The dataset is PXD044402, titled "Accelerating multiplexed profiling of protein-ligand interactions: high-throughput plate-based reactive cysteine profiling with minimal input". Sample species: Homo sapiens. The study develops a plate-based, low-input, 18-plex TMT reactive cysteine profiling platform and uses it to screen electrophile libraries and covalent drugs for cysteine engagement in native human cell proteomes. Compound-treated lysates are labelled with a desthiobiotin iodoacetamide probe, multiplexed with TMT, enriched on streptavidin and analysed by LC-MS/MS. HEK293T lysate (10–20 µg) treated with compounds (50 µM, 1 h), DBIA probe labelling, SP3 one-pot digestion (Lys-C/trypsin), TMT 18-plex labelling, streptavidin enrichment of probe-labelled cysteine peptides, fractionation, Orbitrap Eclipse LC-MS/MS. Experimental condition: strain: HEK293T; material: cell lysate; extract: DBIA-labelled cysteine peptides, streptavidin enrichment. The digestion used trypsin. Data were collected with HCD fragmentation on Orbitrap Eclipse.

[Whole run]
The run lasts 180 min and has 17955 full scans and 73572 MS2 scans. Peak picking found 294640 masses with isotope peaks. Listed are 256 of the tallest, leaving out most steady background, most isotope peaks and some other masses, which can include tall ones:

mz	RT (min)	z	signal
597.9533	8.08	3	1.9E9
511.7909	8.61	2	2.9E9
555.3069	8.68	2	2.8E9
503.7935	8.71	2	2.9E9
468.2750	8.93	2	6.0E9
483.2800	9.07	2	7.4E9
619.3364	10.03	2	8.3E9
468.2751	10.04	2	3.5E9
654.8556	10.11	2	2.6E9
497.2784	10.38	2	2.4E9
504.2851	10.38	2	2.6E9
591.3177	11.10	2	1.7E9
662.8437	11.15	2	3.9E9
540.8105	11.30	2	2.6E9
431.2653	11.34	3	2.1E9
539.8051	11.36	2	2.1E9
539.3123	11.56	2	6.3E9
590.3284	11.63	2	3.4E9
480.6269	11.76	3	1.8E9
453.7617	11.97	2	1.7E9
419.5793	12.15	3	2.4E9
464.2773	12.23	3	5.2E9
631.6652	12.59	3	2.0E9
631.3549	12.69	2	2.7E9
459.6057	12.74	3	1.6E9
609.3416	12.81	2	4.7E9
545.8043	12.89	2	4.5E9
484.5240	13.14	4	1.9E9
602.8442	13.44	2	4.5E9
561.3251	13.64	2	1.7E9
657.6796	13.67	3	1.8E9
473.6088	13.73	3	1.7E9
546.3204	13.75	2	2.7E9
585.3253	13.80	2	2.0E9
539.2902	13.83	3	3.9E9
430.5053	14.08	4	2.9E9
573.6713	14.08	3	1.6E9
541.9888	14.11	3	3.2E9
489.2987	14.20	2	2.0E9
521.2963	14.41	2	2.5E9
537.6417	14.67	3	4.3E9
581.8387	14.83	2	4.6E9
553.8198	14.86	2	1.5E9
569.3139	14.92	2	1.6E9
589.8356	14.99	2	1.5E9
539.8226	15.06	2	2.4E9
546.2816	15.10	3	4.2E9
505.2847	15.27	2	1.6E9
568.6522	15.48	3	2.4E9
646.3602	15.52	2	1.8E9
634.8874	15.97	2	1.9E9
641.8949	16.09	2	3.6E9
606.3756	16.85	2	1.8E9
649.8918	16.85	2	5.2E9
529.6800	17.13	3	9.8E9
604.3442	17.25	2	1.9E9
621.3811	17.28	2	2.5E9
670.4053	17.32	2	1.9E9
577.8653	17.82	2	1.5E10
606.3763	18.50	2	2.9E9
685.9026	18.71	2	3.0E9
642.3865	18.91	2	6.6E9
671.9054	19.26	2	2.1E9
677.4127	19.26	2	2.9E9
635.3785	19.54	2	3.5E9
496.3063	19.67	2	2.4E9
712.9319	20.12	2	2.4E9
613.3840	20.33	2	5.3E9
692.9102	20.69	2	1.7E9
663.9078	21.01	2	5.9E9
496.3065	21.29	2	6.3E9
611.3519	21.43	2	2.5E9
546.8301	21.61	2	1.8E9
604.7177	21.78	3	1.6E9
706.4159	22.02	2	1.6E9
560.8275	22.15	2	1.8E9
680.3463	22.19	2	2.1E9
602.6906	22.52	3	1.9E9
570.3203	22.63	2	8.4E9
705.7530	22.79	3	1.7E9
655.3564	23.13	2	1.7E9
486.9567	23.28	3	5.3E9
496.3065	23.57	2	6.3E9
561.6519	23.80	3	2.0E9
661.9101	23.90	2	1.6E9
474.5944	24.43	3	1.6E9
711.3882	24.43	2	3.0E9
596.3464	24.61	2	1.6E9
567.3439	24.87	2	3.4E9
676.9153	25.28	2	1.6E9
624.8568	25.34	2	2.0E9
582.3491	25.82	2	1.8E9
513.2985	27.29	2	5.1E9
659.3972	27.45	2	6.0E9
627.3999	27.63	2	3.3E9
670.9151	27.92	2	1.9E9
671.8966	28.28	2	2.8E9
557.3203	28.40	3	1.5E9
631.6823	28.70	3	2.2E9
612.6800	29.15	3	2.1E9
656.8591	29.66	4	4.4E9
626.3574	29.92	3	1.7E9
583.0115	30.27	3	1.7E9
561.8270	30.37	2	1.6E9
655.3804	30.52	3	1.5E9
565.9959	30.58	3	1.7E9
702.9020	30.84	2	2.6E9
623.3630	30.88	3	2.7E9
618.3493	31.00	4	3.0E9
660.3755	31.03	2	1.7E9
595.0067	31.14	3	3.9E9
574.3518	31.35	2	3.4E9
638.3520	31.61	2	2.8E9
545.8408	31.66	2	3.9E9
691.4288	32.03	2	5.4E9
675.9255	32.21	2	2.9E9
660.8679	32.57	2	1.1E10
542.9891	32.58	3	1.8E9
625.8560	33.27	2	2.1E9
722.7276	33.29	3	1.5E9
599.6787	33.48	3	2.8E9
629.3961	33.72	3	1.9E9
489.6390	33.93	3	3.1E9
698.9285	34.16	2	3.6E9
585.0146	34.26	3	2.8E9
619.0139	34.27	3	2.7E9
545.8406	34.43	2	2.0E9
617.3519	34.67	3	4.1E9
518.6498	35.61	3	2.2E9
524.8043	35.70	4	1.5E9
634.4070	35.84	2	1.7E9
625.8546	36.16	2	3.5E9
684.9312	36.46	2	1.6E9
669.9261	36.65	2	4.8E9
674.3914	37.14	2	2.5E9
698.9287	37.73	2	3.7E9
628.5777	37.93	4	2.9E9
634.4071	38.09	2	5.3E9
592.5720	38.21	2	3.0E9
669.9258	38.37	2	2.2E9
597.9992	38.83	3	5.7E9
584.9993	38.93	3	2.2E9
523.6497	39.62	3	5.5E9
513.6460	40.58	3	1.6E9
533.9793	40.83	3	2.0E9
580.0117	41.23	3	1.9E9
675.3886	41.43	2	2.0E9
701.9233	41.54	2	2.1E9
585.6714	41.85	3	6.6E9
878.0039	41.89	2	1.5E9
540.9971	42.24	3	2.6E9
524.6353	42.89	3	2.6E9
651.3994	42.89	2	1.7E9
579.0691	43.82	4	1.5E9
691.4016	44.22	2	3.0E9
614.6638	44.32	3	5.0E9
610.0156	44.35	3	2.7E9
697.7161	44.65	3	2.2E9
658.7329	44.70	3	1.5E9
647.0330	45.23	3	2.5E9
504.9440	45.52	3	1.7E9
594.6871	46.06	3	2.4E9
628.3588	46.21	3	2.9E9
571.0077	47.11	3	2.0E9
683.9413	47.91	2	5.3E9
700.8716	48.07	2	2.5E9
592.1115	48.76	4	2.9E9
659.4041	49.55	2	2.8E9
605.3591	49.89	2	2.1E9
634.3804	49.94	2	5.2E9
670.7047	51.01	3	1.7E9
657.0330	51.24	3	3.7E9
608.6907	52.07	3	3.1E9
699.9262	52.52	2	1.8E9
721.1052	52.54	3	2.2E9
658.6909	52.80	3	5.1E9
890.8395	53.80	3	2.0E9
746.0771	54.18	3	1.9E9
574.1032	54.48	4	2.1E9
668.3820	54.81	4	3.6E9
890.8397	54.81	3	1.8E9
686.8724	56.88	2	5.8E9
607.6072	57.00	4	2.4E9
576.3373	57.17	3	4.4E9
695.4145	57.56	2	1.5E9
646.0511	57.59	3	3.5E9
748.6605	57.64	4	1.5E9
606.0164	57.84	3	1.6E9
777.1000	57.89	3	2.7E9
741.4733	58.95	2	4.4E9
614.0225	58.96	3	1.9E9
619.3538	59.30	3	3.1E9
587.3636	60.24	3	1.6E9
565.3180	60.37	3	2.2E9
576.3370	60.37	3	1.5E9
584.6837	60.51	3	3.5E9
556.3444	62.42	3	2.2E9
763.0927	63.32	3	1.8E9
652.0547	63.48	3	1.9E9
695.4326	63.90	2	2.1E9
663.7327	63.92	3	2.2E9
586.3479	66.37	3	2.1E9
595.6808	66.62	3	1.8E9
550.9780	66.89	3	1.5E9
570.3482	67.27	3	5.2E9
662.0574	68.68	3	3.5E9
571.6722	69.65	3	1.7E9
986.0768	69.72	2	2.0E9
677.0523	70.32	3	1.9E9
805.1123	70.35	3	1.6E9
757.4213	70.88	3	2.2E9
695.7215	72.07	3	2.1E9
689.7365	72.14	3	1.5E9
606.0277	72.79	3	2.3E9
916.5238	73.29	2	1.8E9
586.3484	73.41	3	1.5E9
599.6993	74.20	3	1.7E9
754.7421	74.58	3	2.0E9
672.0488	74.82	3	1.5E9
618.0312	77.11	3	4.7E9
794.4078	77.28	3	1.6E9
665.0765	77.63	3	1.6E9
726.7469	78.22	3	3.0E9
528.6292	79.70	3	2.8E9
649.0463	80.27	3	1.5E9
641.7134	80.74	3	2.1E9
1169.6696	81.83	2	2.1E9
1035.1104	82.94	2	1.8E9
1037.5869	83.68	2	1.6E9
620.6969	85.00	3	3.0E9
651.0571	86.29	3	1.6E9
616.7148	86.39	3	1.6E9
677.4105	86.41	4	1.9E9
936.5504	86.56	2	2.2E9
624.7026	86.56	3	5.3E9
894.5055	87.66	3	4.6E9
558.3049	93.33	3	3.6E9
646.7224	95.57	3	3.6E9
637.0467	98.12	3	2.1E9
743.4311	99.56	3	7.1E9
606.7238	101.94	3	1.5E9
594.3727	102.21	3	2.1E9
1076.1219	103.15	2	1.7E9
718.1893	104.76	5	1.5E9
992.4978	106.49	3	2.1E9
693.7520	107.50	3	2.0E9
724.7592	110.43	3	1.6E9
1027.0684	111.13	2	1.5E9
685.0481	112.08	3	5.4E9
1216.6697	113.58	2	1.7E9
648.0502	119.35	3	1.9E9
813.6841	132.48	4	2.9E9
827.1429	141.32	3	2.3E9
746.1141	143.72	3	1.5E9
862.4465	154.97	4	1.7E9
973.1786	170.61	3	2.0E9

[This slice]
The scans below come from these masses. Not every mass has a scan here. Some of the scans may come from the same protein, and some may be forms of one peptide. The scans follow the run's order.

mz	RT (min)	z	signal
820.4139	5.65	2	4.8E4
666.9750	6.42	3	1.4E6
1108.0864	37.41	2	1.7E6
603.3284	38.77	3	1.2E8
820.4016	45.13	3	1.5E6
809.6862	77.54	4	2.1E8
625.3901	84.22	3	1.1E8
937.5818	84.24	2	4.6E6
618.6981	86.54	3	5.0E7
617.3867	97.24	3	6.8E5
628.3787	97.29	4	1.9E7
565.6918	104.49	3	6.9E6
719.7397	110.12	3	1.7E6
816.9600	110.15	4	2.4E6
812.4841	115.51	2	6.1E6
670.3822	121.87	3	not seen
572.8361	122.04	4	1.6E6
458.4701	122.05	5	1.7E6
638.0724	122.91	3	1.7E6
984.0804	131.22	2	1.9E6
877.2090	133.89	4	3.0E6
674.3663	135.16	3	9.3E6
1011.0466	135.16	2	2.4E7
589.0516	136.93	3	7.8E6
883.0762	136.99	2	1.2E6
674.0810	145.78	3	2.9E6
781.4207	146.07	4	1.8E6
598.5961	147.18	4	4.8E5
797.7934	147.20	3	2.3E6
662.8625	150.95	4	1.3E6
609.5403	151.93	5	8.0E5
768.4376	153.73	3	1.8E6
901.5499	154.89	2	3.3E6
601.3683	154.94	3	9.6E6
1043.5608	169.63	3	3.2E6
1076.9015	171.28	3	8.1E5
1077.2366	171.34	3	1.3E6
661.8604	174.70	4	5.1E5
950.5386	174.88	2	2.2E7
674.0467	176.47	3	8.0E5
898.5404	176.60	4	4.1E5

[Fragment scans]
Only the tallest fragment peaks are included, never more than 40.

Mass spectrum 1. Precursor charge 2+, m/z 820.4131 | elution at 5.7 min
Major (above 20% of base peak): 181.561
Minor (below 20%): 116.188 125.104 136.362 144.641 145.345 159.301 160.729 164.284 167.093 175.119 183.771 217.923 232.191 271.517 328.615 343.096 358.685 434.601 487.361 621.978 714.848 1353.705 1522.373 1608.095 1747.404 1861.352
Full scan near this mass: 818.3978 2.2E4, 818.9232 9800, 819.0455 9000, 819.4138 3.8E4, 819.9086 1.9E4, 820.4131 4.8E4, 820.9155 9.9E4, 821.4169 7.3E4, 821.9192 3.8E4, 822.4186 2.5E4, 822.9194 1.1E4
Rank 1: no confident match

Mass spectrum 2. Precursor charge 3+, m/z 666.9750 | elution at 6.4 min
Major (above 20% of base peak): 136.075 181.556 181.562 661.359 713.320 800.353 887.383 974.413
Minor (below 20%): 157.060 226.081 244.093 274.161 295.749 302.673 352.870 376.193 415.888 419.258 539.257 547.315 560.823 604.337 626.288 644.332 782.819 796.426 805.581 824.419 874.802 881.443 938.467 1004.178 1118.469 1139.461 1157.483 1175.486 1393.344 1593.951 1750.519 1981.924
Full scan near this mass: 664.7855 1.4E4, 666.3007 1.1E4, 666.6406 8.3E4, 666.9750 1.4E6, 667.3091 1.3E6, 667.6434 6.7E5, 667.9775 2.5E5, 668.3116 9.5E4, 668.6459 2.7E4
Rank 1: [+304.2071]-NQGGYGGSSSSSSYGSGR - high
Source protein: Heterogeneous nuclear ribonucleoprotein A1 (HNRNPA1, P09651) (or a close relative)
Peak annotations:
136.075,imm(Y)
376.193,y4
419.258,b1
539.257,y5
547.315,b2
604.337,b3
626.288,y6
644.332,b4-NH3
661.359,b4
713.320,y7
796.426,a5
800.353,y8
824.419,b5
881.443,b6
887.383,y9
938.467,b7
974.413,y10
1118.469,y12
1157.483,y13-H2O
1175.486,y13

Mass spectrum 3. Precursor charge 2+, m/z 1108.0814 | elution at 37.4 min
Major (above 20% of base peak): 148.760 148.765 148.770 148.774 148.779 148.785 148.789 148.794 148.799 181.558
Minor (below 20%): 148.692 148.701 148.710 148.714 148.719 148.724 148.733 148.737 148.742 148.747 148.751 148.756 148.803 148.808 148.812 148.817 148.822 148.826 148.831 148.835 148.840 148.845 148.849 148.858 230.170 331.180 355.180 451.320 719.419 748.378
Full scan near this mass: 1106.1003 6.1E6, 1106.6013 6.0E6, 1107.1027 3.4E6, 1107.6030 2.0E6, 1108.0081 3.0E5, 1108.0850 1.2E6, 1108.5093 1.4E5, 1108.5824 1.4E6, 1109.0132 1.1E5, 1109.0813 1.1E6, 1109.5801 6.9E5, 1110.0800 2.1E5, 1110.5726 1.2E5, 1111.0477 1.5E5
Rank 1: none found

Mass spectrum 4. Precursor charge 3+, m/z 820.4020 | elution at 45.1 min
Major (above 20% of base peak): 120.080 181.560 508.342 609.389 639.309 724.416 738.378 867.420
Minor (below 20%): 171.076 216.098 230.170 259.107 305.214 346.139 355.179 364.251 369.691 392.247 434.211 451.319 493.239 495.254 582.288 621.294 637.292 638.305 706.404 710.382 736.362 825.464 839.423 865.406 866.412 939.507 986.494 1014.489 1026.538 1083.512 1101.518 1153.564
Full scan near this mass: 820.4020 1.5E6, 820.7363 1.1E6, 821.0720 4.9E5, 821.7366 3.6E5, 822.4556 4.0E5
Rank 1: [+304.2071]-SCSGVEFSTSGSSNTDTGK[+304.2071] - high
Source protein: Non-selective voltage-gated ion channel VDAC2 (VDAC2, P45880)
Peak annotations:
120.080,imm(F)
216.098,int NT
305.214,whole tag
346.139,int GSSN
364.251,a1
392.247,b1
451.319,y1
495.254,b2
508.342,y2
582.288,b3
609.389,y3
621.294,b4-H2O
639.309,b4
706.404,y4-H2O
710.382,a5
724.416,y4
738.378,b5
825.464,y5
839.423,a6
867.420,b6
939.507,y6
986.494,a7
1014.489,b7
1026.538,y7
1083.512,b8-H2O
1101.518,b8
1153.564,y9-NH3

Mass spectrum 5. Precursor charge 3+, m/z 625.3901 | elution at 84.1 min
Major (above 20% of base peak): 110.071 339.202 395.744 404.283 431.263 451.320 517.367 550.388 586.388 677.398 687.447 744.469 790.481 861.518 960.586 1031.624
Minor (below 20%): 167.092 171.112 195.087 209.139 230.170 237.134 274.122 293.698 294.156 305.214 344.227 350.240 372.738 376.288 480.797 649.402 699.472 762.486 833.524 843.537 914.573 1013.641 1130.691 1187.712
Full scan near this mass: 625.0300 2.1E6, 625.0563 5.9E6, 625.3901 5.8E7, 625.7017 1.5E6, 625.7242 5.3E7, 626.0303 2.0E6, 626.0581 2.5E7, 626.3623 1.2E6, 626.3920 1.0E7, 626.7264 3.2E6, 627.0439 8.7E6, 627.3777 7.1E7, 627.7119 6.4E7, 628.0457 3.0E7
Rank 1: [+304.2071]-VLC[+57.0215]LAVAVGHVK[+304.2071] - high
Source protein: Large ribosomal subunit protein uL1 (RPL10A, P62906)
Peak annotations:
110.071,imm(H)
167.092,int GH-CO
171.112,int AV
195.087,int GH
209.139,int HV-CO
237.134,int HV
274.122,int LC[+57.0215]
294.156,int VGH
305.214,whole tag
344.227,y3++
372.738,y4++
376.288,a1
404.283,b1
451.320,y1
517.367,b2
550.388,y2
649.402,a3
677.398,b3
687.447,y3
744.469,y4
762.486,a4
790.481,b4
833.524,a5
843.537,y5
861.518,b5
914.573,y6
960.586,b6
1013.641,y7
1031.624,b7
1130.691,b8
1187.712,b9

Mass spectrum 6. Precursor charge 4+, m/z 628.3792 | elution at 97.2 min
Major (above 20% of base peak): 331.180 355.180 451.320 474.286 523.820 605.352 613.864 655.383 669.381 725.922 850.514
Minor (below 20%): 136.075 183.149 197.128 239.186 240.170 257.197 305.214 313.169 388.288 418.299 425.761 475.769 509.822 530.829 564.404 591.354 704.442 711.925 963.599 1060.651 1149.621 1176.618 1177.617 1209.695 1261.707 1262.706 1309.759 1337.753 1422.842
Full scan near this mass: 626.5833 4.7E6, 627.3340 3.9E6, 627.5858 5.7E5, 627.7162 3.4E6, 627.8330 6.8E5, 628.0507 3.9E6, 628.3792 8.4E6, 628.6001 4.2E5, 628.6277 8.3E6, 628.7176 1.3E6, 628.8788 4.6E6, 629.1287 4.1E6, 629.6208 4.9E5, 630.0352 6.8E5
Rank 1: [+304.2071]-LM[+15.9949]RQLLVINESIESIK[+304.2071] - very low
Peak annotations:
305.214,whole tag
418.299,b1
451.320,y1
564.404,y2

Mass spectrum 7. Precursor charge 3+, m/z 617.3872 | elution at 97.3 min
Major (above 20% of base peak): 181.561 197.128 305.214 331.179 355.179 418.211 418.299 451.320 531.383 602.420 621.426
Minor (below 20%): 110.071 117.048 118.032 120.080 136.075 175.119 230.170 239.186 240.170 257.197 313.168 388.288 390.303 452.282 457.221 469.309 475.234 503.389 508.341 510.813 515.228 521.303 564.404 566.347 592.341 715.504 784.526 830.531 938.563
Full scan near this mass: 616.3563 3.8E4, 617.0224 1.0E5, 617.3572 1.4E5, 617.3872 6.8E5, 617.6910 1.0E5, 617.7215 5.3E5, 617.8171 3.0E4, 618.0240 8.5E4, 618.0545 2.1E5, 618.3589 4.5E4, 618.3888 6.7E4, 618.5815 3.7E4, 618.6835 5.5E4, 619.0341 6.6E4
Rank 1: no reliable match

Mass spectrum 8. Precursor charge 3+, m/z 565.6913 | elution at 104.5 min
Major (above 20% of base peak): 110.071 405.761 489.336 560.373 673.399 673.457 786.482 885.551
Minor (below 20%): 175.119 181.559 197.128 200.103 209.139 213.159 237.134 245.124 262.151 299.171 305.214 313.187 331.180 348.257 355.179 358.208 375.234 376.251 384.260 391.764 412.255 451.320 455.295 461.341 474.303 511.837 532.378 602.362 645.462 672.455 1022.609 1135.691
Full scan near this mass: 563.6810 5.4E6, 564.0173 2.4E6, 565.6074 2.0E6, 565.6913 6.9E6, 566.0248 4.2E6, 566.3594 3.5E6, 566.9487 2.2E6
Rank 1: [+304.2071]-ALALHVLAQVISR - high
Source protein: RNA polymerase II-associated protein 1 (RPAP1, Q9BWH6)
Peak annotations:
110.071,imm(H)
175.119,y1
200.103,int AQ
209.139,int HV-CO
213.159,int VL
237.134,int HV
245.124,y2-NH3
262.151,y2
299.171,int AQV
305.214,whole tag
313.187,int LAQ
348.257,a1
358.208,y3-NH3
375.234,y3
376.251,b1
405.761,b5++
412.255,int VLAQ
455.295,b6++
461.341,a2
474.303,y4
489.336,b2
511.837,b7++
532.378,a3
560.373,b3
602.362,y5
645.462,a4
673.399,y6
673.457,b4
786.482,y7
885.551,y8
1022.609,y9
1135.691,y10

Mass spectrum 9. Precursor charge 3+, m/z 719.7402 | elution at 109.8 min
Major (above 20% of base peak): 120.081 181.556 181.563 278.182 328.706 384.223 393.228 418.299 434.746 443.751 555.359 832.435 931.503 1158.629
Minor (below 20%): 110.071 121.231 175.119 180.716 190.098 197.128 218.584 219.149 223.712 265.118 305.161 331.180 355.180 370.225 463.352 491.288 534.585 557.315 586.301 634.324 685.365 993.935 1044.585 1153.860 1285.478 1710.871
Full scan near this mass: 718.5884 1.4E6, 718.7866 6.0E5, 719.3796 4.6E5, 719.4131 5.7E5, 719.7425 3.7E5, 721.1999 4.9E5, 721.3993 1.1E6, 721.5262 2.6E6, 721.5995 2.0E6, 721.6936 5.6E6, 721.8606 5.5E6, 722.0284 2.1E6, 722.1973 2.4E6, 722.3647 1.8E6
Rank 1: [+304.2071]-LHTETLNIVFVTYFR - high
Source protein: Nucleolar complex protein 3 homolog (NOC3L, Q8WTT2)
Peak annotations:
110.071,imm(H)
120.081,imm(F)
175.119,y1
265.118,int TY
278.182,b2++
305.161,y2-NH3
328.706,b3++
384.223,b4-H2O++
393.228,b4++
418.299,b1
434.746,b5-H2O++
443.751,b5++
491.288,b6-H2O++
555.359,b2
557.315,b7++
586.301,y4
685.365,y5
832.435,y6
931.503,y7
1044.585,y8
1158.629,y9

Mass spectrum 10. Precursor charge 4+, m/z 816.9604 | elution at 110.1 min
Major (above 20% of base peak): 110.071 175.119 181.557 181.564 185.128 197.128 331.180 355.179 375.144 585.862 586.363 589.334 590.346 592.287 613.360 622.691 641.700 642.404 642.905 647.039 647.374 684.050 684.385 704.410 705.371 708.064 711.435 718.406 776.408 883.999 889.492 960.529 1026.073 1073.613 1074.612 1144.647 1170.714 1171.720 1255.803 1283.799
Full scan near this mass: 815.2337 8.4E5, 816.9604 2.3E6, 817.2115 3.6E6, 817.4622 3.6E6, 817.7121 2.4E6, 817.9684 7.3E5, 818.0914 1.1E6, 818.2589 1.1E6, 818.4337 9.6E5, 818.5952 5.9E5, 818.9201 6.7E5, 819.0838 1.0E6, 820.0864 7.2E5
Rank 1: [+304.2071]-VRPGETLLIHSGSGGVGQAAIAIALSLGC[+57.0215]R - fairly high
Source protein: Fatty acid synthase (FASN, P49327)
Peak annotations:
110.071,imm(H)
175.119,y1
185.128,int AI
375.144,y3-NH3
585.862,b8++
586.363,b8++ isotope
589.334,b15+++
592.287,y5
642.404,b9++
642.905,b9++ isotope
684.050,b18+++
684.385,b18+++ isotope
705.371,y6
776.408,y7
889.492,y8
960.529,y9
1073.613,y10
1074.612,y10 isotope
1144.647,y11
1170.714,b8
1171.720,b8 isotope
1255.803,a9
1283.799,b9

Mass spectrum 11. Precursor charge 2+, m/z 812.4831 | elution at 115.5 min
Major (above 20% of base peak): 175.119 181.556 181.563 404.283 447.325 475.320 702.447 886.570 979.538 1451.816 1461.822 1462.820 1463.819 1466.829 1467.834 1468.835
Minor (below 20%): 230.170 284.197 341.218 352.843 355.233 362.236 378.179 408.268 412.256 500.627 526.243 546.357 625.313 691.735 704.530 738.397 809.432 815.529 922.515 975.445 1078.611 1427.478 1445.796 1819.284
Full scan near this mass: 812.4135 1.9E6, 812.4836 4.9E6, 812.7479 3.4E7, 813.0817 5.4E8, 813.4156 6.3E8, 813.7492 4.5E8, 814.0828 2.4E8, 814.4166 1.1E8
Rank 1: [+304.2071]-GLAVGIALVMYGR - high
Source protein: 26S proteasome non-ATPase regulatory subunit 1 (PSMD1, Q99460)
Peak annotations:
175.119,y1
284.197,int LAV
341.218,int LAVG
355.233,int GIAL
362.236,b1
378.179,y3-NH3
447.325,a2
475.320,b2
526.243,y4
546.357,b3
625.313,y5
702.447,b5
738.397,y6
809.432,y7
815.529,b6
886.570,b7
922.515,y8
979.538,y9
1078.611,y10

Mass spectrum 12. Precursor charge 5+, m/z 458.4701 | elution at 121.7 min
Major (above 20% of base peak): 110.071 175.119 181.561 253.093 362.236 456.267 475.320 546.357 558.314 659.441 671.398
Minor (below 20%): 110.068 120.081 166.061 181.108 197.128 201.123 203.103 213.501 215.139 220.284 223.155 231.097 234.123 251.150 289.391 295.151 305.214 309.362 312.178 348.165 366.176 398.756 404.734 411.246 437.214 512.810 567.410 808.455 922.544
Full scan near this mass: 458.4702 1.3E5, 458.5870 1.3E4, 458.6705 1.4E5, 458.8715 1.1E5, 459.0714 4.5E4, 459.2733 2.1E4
Rank 1: [+304.2071]-GLALHDILTEIHLFVHR - high
Source protein: Replication factor C subunit 5 (RFC5, P40937)
Peak annotations:
110.071,imm(H)
120.081,imm(F)
175.119,y1
197.128,int LT-H2O
203.103,int TE-CO
215.139,int LT
223.155,int LH-CO
231.097,int TE
251.150,int LH
253.093,int HD
295.151,y2-NH3
305.214,whole tag
312.178,y2
362.236,b1
366.176,int LHD
398.756,b5++
404.734,y6++
411.246,y3
437.214,int ALHD
456.267,b6++
475.320,b2
512.810,b7++
546.357,b3
558.314,y4
659.441,b4
671.398,y5
808.455,y6

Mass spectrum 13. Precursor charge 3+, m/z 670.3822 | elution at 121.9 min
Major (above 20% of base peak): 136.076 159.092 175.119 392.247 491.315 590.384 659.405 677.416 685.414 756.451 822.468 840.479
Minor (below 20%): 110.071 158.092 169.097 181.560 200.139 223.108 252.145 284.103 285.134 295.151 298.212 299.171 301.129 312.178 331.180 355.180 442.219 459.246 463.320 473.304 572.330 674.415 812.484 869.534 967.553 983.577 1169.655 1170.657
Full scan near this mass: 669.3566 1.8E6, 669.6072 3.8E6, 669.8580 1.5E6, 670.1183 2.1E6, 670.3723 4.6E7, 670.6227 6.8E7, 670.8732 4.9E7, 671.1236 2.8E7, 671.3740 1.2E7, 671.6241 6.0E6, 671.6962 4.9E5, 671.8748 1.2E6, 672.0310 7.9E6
Rank 1: [+304.2071]-SVVSYWNLALIFHR - high
Source protein: RANBP2-like and GRIP domain-containing protein 1 (RGPD1, P0DJD0) (or a close relative)
Peak annotations:
110.071,imm(H)
136.076,imm(Y)
158.092,y1-NH3
159.092,imm(W)
175.119,y1
285.134,int FH
295.151,y2-NH3
298.212,int LAL
299.171,int NLA
301.129,int WN
312.178,y2
392.247,b1
442.219,y3-NH3
459.246,y3
463.320,a2
473.304,b2-H2O
491.315,b2
572.330,y4
590.384,b3
659.405,b4-H2O
677.416,b4
685.414,y5
756.451,y6
812.484,a5
822.468,b5-H2O
840.479,b5
869.534,y7
983.577,y8
1169.655,y9

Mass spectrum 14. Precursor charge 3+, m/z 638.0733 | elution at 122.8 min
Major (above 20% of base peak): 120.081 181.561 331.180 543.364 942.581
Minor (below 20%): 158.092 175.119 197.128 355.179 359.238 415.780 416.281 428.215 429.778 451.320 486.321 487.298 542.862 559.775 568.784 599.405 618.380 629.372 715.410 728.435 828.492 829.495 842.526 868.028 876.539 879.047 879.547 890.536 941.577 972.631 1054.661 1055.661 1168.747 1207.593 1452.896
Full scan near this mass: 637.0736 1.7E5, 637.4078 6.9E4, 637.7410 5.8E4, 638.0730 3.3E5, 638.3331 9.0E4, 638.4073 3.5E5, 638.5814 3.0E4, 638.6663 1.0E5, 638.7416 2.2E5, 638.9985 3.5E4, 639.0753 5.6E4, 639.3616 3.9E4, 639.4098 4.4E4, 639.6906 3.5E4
Rank 1: [+304.2071]-RGQVLILLVEQALR - high
Source protein: NBAS subunit of NRZ tethering complex (NBAS, A2RRP1)
Peak annotations:
158.092,y1-NH3
175.119,y1
359.238,y3
428.215,int VEQA
429.778,b5++
486.321,b6++
487.298,y4
542.862,b7++
599.405,b8++
629.372,b3-NH3
715.410,y6
728.435,b4-NH3
828.492,y7
941.577,y8
942.581,y8 isotope
1054.661,y9
1055.661,y9 isotope

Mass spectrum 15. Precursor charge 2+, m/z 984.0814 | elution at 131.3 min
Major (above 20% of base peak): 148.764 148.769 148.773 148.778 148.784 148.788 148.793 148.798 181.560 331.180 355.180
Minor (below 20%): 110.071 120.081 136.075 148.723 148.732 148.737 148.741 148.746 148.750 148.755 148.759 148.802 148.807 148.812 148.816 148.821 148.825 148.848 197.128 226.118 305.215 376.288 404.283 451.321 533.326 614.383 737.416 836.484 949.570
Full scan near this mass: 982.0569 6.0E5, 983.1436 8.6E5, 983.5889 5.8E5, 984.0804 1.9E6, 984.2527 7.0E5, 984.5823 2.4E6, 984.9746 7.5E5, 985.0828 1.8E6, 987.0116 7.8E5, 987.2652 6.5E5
Rank 1: [+304.2071]-VEFGVLVSFAYK[+304.2071] - fairly high
Source protein: Valine--tRNA ligase (VARS1, P26640)
Peak annotations:
120.081,imm(F)
136.075,imm(Y)
305.215,whole tag
376.288,a1
404.283,b1
451.321,y1
533.326,b2
614.383,y2
737.416,b4
836.484,b5
949.570,b6

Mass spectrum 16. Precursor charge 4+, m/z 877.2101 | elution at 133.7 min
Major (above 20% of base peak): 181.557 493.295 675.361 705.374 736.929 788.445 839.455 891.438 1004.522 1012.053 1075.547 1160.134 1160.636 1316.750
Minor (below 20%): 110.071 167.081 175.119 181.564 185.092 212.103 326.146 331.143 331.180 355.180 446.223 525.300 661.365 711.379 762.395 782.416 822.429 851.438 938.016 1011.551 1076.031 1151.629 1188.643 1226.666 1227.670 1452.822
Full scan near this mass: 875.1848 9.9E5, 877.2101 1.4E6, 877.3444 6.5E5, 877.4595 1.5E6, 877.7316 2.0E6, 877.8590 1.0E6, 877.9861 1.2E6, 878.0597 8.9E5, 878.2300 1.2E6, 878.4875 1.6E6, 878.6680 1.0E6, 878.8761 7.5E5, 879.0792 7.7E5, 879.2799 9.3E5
Rank 1: [+304.2071]-GYWASLDASTQTTHELTIPNNLIGC[+57.0215]IIGR - fairly high
Source protein: Poly(rC)-binding protein 1 (PCBP1, Q15365)
Peak annotations:
110.071,imm(H)
175.119,y1
525.300,b2
675.361,y6
711.379,b3
782.416,b4
788.445,y7
851.438,b5-H2O
1011.551,y18++
1012.053,y18++ isotope
1226.666,y11
1227.670,y11 isotope

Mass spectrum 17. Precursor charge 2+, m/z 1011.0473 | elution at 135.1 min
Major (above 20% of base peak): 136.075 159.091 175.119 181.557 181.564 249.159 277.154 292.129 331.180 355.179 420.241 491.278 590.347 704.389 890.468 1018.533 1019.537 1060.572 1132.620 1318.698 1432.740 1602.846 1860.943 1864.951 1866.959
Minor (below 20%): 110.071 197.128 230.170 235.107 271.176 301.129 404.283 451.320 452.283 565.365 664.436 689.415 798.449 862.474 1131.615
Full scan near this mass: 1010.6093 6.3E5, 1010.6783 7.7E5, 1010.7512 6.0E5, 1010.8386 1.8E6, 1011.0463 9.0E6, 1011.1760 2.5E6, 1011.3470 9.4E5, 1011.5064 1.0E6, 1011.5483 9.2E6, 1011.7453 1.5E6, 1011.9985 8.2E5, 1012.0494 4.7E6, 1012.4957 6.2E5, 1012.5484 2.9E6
Rank 1: [+304.2071]-DAVNWLGYAYLYIR - high
Source protein: U5 small nuclear ribonucleoprotein 200 kDa helicase (SNRNP200, O75643)
Peak annotations:
136.075,imm(Y)
159.091,imm(W)
175.119,y1
235.107,int YA
249.159,int YL-CO
271.176,y2-NH3
277.154,int YL
292.129,int GYA
301.129,int NW
420.241,b1
491.278,b2
590.347,b3
704.389,b4
798.449,y6
862.474,a5
890.468,b5
1018.533,y8
1060.572,b7
1131.615,y9

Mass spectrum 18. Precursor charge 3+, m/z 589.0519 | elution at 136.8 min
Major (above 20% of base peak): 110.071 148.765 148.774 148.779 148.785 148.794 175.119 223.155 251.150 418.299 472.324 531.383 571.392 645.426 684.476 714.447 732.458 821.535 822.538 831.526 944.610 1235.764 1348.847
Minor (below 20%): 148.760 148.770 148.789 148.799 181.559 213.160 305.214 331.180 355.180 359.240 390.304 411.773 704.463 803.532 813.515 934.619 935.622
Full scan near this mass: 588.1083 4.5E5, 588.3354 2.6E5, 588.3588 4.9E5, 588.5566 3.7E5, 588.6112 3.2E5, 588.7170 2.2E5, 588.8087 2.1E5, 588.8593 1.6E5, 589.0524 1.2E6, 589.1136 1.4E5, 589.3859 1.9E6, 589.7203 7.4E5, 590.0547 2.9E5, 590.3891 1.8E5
Rank 1: [+304.2071]-ILGGSVLHLVLALR - high
Source protein: Ubiquitin-like protein NEDD8 (NEDD8, Q15843)
Peak annotations:
110.071,imm(H)
175.119,y1
213.160,int VL
223.155,int LH-CO
251.150,int LH
305.214,whole tag
359.240,y3
390.304,a1
418.299,b1
472.324,y4
531.383,b2
571.392,y5
645.426,b4
684.476,y6
704.463,a5
714.447,b5-H2O
732.458,b5
803.532,a6
813.515,b6-H2O
821.535,y7
831.526,b6
934.619,y8
944.610,b7

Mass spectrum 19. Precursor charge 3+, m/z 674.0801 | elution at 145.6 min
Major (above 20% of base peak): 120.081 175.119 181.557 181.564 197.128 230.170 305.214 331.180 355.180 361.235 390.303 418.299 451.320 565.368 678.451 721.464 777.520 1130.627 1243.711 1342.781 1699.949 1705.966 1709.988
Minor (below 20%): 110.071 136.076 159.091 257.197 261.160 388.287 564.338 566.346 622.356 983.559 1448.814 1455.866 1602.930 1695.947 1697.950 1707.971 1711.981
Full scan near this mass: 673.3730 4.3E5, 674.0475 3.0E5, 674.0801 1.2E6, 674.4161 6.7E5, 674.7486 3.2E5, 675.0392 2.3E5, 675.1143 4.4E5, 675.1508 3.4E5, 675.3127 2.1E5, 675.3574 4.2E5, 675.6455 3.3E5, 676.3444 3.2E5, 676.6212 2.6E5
Rank 1: [+304.2071]-LFLVLFFDNK[+304.2071]R - high
Source protein: Bromodomain and PHD finger-containing protein 3 (BRPF3, Q9ULD4) (or a close relative)
Peak annotations:
120.081,imm(F)
175.119,y1
261.160,int FL
305.214,whole tag
361.235,y3++
390.303,a1
418.299,b1
565.368,b2
622.356,y7++
678.451,b3
721.464,y3
777.520,b4
983.559,y5
1130.627,y6
1243.711,y7
1342.781,y8
1455.866,y9
1602.930,y10

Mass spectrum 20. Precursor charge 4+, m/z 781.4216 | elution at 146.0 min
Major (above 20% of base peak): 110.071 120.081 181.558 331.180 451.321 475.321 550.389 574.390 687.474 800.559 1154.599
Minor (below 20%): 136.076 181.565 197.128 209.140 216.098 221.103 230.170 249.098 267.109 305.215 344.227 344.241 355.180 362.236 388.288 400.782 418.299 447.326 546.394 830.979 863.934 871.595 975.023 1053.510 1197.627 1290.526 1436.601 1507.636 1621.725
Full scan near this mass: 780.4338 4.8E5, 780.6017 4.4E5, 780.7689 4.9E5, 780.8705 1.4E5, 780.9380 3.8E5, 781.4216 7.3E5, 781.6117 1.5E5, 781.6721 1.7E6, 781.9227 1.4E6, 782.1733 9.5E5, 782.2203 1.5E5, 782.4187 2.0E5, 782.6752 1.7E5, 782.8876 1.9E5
Rank 1: [+304.2071]-GLVLIAFSQYLQQC[+57.0215]PFDEHVK[+304.2071] and a sodium ion in place of a proton (+21.982 Da), position not fixed by the fragments - fairly high
Source protein: Albumin (ALB, P02769, Bos taurus), a common contaminant
Peak annotations:
110.071,imm(H)
120.081,imm(F)
136.076,imm(Y)
216.098,int SQ
249.098,int EH-H2O
267.109,int EH
305.215,whole tag
344.227,y3++
362.236,b1
447.326,a2
451.321,y1
475.321,b2
546.394,a3
550.389,y2
574.390,b3
687.474,b4
800.559,b5
863.934,y11++
871.595,b6
1197.627,y7

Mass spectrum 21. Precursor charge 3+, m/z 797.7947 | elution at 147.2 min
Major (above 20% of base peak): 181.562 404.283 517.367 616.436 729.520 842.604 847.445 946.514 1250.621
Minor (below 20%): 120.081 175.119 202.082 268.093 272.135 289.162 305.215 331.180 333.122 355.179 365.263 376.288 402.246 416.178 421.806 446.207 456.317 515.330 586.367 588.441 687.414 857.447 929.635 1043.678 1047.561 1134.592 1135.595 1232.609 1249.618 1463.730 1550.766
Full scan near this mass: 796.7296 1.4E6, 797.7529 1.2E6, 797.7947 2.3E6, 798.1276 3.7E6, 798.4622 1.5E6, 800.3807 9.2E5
Rank 1: [+304.2071]-VLVLLSGGVDSTVC[+57.0215]TALLNR - high
Source protein: GMP synthase [glutamine-hydrolyzing] (GMPS, P49915)
Peak annotations:
175.119,y1
202.082,int SGG
272.135,y2-NH3
289.162,y2
305.215,whole tag
333.122,int C[+57.0215]TA
376.288,a1
402.246,y3
404.283,b1
446.207,int C[+57.0215]TAL
515.330,y4
517.367,b2
586.367,y5
588.441,a3
616.436,b3
687.414,y6
729.520,b4
842.604,b5
847.445,y7
929.635,b6
946.514,y8
1043.678,b8
1047.561,y9
1134.592,y10
1135.595,y10 isotope
1249.618,y11
1250.621,y11 isotope

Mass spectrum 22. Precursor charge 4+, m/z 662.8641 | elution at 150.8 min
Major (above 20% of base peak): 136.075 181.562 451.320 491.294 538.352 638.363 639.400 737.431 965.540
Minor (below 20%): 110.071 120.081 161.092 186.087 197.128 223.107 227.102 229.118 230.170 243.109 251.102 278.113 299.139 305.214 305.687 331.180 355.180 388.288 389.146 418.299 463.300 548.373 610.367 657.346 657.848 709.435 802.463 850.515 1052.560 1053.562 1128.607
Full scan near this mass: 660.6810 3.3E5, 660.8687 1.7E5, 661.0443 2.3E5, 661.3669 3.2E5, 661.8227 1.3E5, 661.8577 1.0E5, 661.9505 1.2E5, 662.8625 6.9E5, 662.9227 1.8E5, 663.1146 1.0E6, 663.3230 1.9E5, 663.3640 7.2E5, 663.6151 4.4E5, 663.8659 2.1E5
Rank 1: [+304.2071]-WFVLDYNAGLLSYYTSK[+304.2071] - high
Source protein: Oxysterol-binding protein-related protein 9 (OSBPL9, Q96SU4)
Peak annotations:
120.081,imm(F)
136.075,imm(Y)
186.087,int NA
223.107,int SY-CO
229.118,int LD
243.109,int NAG
251.102,int SY
278.113,int YN
305.214,whole tag
451.320,y1
463.300,a1
491.294,b1
538.352,y2
610.367,a2
638.363,b2
639.400,y3
709.435,a3
737.431,b3
802.463,y4
850.515,b4
965.540,b5
1052.560,y6
1053.562,y6 isotope
1128.607,b6

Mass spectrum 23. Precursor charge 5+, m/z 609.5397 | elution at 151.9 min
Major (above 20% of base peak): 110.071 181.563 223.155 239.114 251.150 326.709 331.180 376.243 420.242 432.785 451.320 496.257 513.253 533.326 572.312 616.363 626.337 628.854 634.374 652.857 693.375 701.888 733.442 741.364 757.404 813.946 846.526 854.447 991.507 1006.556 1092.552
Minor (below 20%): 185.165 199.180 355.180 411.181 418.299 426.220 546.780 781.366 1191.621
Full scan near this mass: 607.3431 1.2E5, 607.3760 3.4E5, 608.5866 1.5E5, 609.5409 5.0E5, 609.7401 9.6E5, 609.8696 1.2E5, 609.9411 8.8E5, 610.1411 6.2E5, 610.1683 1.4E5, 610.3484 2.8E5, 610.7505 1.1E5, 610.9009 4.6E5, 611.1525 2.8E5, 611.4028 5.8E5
Rank 1: [+304.2071]-DLTVLC[+57.0215]HLEQLLLVTHLDLSHNR - high
Source protein: Geranylgeranyl transferase type-2 subunit alpha (RABGGTA, Q92696)
Peak annotations:
110.071,imm(H)
223.155,int HL-CO
239.114,int TH
251.150,int HL
411.181,int LC[+57.0215]H
420.242,b1
426.220,y3
496.257,y8++
513.253,y4
533.326,b2
546.780,y9++
572.312,b7++
616.363,b3-H2O
626.337,y5
628.854,b8++
634.374,b3
652.857,y11++
693.375,b9++
733.442,b4
741.364,y6
757.404,b10++
813.946,b11++
846.526,b5
854.447,y7
991.507,y8
1006.556,b6
1092.552,y9
1191.621,y10

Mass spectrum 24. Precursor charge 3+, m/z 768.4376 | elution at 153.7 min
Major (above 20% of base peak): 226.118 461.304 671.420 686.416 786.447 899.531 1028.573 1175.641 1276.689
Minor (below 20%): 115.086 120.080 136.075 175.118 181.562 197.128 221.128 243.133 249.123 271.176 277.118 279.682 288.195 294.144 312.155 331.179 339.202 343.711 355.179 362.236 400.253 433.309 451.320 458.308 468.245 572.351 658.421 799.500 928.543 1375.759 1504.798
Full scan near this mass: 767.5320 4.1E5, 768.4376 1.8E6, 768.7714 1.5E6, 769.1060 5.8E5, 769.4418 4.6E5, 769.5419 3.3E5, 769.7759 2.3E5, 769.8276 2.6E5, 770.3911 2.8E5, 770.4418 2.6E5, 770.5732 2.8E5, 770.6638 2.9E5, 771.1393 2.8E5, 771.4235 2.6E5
Rank 1: [+304.2071]-GVPQIEVTFEIDVNGILR - high
Source protein: Endoplasmic reticulum chaperone BiP (HSPA5, P11021)
Peak annotations:
120.080,imm(F)
175.118,y1
197.128,int VP
221.128,int TF-CO
226.118,int PQ
243.133,int IE
249.123,int TF
271.176,y2-NH3
277.118,int FE
339.202,int PQI
362.236,b1
433.309,a2
458.308,y4
461.304,b2
468.245,int PQIE
572.351,y5
658.421,a4
671.420,y6
686.416,b4
786.447,y7
799.500,b5
899.531,y8
928.543,b6
1028.573,y9
1175.641,y10
1276.689,y11
1375.759,y12
1504.798,y13

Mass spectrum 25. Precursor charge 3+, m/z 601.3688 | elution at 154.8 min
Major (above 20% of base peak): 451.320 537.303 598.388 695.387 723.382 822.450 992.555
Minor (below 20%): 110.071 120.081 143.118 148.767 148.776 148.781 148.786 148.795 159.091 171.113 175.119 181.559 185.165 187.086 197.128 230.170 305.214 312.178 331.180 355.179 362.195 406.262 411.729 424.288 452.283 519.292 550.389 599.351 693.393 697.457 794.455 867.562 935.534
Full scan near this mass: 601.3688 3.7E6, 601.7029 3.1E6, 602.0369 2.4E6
Rank 1: [+304.2071]-TMWVIGLVFK[+304.2071] - high
Source protein: Poly(A) polymerase alpha (PAPOLA, P51003)
Peak annotations:
120.081,imm(F)
143.118,int IG-CO
159.091,imm(W)
171.113,int IG
305.214,whole tag
406.262,b1
451.320,y1
519.292,b2-H2O
537.303,b2
598.388,y2
695.387,a3
697.457,y3
723.382,b3
794.455,a4
822.450,b4
867.562,y5
935.534,b5
992.555,b6

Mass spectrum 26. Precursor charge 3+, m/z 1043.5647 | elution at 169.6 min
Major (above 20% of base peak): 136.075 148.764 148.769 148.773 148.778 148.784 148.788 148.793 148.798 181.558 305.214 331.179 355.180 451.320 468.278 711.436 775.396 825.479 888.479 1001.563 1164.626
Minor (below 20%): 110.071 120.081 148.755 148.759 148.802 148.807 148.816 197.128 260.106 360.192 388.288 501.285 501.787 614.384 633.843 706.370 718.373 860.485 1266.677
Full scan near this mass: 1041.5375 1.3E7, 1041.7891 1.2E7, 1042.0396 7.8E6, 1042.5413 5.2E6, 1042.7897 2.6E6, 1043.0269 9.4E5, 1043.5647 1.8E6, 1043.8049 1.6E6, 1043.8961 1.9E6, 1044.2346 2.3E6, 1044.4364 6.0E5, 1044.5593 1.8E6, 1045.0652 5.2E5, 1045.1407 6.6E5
Rank 1: [+304.2071]-YYSGLIYTYSGLFC[+57.0215]VVINPYK[+304.2071] - high
Source protein: Myosin-10 (MYH10, P35580) (or a close relative)
Peak annotations:
120.081,imm(F)
136.075,imm(Y)
260.106,int C[+57.0215]V
305.214,whole tag
451.320,y1
468.278,b1
614.384,y2
711.436,y3
718.373,b3
775.396,b4
825.479,y4
860.485,a5
888.479,b5
1001.563,b6
1164.626,b7

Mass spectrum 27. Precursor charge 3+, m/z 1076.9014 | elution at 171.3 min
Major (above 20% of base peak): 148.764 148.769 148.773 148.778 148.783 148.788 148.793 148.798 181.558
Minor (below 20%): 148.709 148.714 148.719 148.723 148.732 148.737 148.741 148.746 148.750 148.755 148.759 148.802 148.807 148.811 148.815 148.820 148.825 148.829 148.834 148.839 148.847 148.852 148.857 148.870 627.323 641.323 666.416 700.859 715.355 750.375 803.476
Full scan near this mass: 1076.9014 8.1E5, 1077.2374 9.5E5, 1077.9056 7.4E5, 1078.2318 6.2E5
Rank 1: [+304.2071]-TLFHFGNC[+57.0215]FALAYFPYFITYK[+304.2071] - low
Source protein: BOS complex subunit TMEM147 (TMEM147, Q9BVK8), if the peptide is right
Peak annotations:
641.323,b8++
666.416,b3
750.375,b10++
803.476,b4

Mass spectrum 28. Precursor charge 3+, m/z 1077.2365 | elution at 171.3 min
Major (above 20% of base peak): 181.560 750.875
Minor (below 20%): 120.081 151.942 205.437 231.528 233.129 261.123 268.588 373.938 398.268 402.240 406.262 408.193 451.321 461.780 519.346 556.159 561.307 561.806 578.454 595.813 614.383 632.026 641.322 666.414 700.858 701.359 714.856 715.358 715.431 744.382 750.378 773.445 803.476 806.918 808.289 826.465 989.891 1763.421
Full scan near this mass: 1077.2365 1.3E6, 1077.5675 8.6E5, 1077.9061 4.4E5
Rank 1: [+304.2071]-TLFHFGNC[+57.0215]FALAYFPYFITYK[+304.2071] with an M+1 precursor - high
Source protein: BOS complex subunit TMEM147 (TMEM147, Q9BVK8)
Peak annotations:
120.081,imm(F)
402.240,b4++
406.262,b1
408.193,int YFP
451.321,y1
519.346,b2
561.307,b7++
561.806,b7++ isotope
614.383,y2
641.322,b8++
666.414,b3
714.856,b9++
715.358,b9++ isotope
715.431,y3
750.378,b10++
750.875,b10++ isotope
803.476,b4
806.918,b11++

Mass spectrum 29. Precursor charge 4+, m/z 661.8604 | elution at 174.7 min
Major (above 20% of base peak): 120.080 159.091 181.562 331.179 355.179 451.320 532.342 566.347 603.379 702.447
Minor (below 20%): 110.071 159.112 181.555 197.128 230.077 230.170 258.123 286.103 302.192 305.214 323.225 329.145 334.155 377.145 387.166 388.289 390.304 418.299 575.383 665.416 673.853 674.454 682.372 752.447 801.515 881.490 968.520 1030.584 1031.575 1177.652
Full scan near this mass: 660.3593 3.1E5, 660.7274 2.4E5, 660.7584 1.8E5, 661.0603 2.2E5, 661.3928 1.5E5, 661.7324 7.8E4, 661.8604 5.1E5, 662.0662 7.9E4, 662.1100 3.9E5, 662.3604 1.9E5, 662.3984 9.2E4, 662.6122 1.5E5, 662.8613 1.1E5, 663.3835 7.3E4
Rank 1: [+304.2071]-LNAVVNDFWAEISESVDK[+304.2071] - high
Source protein: 26S proteasome non-ATPase regulatory subunit 1 (PSMD1, Q99460)
Peak annotations:
120.080,imm(F)
159.091,imm(W)
230.077,int ND
258.123,int WA
305.214,whole tag
329.145,int VND
334.155,int FW
377.145,int NDF
387.166,int WAE
390.304,a1
418.299,b1
451.320,y1
532.342,b2
566.347,y2
575.383,a3
603.379,b3
665.416,y3
674.454,a4
702.447,b4
752.447,y4
801.515,b5
881.490,y5
968.520,y6
1030.584,b7
1177.652,b8

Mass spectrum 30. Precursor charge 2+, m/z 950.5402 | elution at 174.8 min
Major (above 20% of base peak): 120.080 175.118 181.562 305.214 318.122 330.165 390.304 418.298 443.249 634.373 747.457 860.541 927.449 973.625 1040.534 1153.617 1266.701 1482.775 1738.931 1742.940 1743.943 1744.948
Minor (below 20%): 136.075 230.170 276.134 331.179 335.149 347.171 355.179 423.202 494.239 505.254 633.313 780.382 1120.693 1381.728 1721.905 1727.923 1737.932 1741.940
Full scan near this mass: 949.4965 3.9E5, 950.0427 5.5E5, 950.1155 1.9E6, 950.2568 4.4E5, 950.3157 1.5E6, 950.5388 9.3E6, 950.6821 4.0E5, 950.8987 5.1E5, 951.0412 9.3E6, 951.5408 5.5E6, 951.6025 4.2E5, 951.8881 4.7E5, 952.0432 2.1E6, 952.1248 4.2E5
Rank 1: [+304.2071]-ITDIIIFFQAVC[+57.0215]R - high
Source protein: Myosin-10 (MYH10, P35580)
Peak annotations:
120.080,imm(F)
175.118,y1
276.134,int FQ
305.214,whole tag
318.122,y2-NH3
330.165,int TDI
335.149,y2
347.171,int FQA
390.304,a1
418.298,b1
423.202,int FFQ
443.249,int TDII
494.239,int FFQA
505.254,y4
633.313,y5
634.373,b3
747.457,b4
780.382,y6
860.541,b5
927.449,y7
973.625,b6
1040.534,y8
1120.693,b7
1153.617,y9
1266.701,y10
1381.728,y11
1482.775,y12

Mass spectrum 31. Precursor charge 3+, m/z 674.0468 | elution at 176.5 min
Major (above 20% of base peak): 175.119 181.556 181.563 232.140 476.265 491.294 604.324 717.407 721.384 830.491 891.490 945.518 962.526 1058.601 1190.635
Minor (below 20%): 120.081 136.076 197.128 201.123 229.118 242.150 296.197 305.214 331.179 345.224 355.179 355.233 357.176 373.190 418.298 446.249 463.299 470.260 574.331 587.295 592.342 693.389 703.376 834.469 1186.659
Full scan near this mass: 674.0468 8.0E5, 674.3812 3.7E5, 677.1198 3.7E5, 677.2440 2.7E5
Rank 1: [+304.2071]-WTELGALDILQMLGR - high
Source protein: U5 small nuclear ribonucleoprotein 200 kDa helicase (SNRNP200, O75643)
Peak annotations:
175.119,y1
201.123,int LD-CO
229.118,int LD
232.140,y2
242.150,int LQ
305.214,whole tag
345.224,y3
355.233,int ILQ
357.176,int GALD
373.190,int LQM
463.299,a1
470.260,int DILQ
476.265,y4
491.294,b1
574.331,b2-H2O
587.295,y5-NH3
592.342,b2
604.324,y5
693.389,a3
703.376,b3-H2O
717.407,y6
721.384,b3
830.491,y7
834.469,b4
891.490,b5
945.518,y8
962.526,b6
1058.601,y9
1186.659,y11
1190.635,b8

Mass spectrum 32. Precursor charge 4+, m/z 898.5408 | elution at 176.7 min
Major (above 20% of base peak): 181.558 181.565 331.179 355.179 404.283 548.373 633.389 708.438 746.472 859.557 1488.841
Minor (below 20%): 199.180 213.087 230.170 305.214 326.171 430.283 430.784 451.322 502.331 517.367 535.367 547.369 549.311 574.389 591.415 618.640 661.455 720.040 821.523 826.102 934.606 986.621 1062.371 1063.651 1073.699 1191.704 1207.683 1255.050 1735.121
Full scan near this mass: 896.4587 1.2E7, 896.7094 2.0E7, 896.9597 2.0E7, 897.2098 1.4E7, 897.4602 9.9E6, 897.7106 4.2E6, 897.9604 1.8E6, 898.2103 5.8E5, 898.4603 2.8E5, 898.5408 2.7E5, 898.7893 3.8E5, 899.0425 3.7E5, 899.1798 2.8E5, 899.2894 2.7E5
Rank 1: [+304.2071]-ATVGILITTIASK[+304.2071]GELQNWPDLLPK[+304.2071] - fairly high
Source protein: Transportin-1 (TNPO1, Q92973)
Peak annotations:
305.214,whole tag
326.171,int PDL
451.322,y1
548.373,y2
633.389,b4
661.455,y3
746.472,b5
859.557,b6
986.621,y6

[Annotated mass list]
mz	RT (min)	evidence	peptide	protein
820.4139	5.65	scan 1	unlabelled	-
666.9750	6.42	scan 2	[+304.2071]-NQGGYGGSSSSSSYGSGR	HNRNPA1 (or a close relative)
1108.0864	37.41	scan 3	unlabelled	-
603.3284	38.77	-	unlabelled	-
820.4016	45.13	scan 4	[+304.2071]-SCSGVEFSTSGSSNTDTGK[+304.2071]	VDAC2
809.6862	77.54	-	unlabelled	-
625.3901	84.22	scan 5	[+304.2071]-VLC[+57.0215]LAVAVGHVK[+304.2071]	RPL10A
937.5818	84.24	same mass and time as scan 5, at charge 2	[+304.2071]-VLC[+57.0215]LAVAVGHVK[+304.2071]	RPL10A
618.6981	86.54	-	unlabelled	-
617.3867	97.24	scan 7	unlabelled	-
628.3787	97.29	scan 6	[+304.2071]-LM[+15.9949]RQLLVINESIESIK[+304.2071] (only a guess)	-
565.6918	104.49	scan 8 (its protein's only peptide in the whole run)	[+304.2071]-ALALHVLAQVISR	RPAP1 (rests on one peptide)
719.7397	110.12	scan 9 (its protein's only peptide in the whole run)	[+304.2071]-LHTETLNIVFVTYFR	NOC3L (rests on one peptide)
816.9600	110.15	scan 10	[+304.2071]-VRPGETLLIHSGSGGVGQAAIAIALSLGC[+57.0215]R	FASN
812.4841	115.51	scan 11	[+304.2071]-GLAVGIALVMYGR	PSMD1
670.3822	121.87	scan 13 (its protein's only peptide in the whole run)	[+304.2071]-SVVSYWNLALIFHR	RGPD1 (or a close relative) (rests on one peptide)
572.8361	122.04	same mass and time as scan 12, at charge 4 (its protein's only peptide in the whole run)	[+304.2071]-GLALHDILTEIHLFVHR	RFC5 (rests on one peptide)
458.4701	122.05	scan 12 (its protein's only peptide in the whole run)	[+304.2071]-GLALHDILTEIHLFVHR	RFC5 (rests on one peptide)
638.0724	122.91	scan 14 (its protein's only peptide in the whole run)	[+304.2071]-RGQVLILLVEQALR	NBAS (rests on one peptide)
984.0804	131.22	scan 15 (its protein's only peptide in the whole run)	[+304.2071]-VEFGVLVSFAYK[+304.2071]	VARS1 (rests on one peptide)
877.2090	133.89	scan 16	[+304.2071]-GYWASLDASTQTTHELTIPNNLIGC[+57.0215]IIGR	PCBP1
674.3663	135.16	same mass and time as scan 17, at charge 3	[+304.2071]-DAVNWLGYAYLYIR	SNRNP200
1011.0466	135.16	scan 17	[+304.2071]-DAVNWLGYAYLYIR	SNRNP200
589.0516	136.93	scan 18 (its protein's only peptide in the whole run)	[+304.2071]-ILGGSVLHLVLALR	NEDD8 (rests on one peptide)
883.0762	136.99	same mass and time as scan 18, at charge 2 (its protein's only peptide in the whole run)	[+304.2071]-ILGGSVLHLVLALR	NEDD8 (rests on one peptide)
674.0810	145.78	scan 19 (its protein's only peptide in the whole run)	[+304.2071]-LFLVLFFDNK[+304.2071]R	BRPF3 (or a close relative) (rests on one peptide)
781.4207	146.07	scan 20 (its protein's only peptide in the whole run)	[+304.2071]-GLVLIAFSQYLQQC[+57.0215]PFDEHVK[+304.2071] with a sodium ion in place of a proton (+21.982 Da) (unlocalised)	ALB of Bos taurus, a contaminant (rests on one peptide)
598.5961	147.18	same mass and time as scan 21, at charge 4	[+304.2071]-VLVLLSGGVDSTVC[+57.0215]TALLNR	GMPS
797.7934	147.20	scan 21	[+304.2071]-VLVLLSGGVDSTVC[+57.0215]TALLNR	GMPS
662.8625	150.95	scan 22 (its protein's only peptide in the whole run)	[+304.2071]-WFVLDYNAGLLSYYTSK[+304.2071]	OSBPL9 (rests on one peptide)
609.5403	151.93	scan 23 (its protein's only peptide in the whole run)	[+304.2071]-DLTVLC[+57.0215]HLEQLLLVTHLDLSHNR	RABGGTA (rests on one peptide)
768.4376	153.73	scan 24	[+304.2071]-GVPQIEVTFEIDVNGILR	HSPA5
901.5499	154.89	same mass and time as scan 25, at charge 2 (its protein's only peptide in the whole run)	[+304.2071]-TMWVIGLVFK[+304.2071]	PAPOLA (rests on one peptide)
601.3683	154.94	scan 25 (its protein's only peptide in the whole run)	[+304.2071]-TMWVIGLVFK[+304.2071]	PAPOLA (rests on one peptide)
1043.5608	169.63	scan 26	[+304.2071]-YYSGLIYTYSGLFC[+57.0215]VVINPYK[+304.2071]	MYH10 (or a close relative)
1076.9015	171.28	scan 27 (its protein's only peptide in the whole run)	[+304.2071]-TLFHFGNC[+57.0215]FALAYFPYFITYK[+304.2071] (uncertain)	TMEM147, if the peptide is right (rests on one peptide)
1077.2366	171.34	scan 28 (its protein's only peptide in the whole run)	[+304.2071]-TLFHFGNC[+57.0215]FALAYFPYFITYK[+304.2071] with an M+1 precursor	TMEM147 (rests on one peptide)
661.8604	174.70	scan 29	[+304.2071]-LNAVVNDFWAEISESVDK[+304.2071]	PSMD1
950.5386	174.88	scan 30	[+304.2071]-ITDIIIFFQAVC[+57.0215]R	MYH10
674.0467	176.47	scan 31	[+304.2071]-WTELGALDILQMLGR	SNRNP200
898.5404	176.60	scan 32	[+304.2071]-ATVGILITTIASK[+304.2071]GELQNWPDLLPK[+304.2071]	TNPO1

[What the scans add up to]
- Scans 11 and 29: 2 peptides of 26S proteasome non-ATPase regulatory subunit 1 (PSMD1, Q99460). These scans cover residues 27-44 and 547-559 of its 953 residues.
- Scans 17 and 31: 2 peptides of U5 small nuclear ribonucleoprotein 200 kDa helicase (SNRNP200, O75643). These scans cover residues 841-855 and 915-928 of its 2136 residues.
- Scans 26 and 30: 2 peptides of Myosin-10 (MYH10, P35580). These scans cover residues 109-129 and 786-798 of its 1976 residues. 1 of the peptides could also come from a close relative.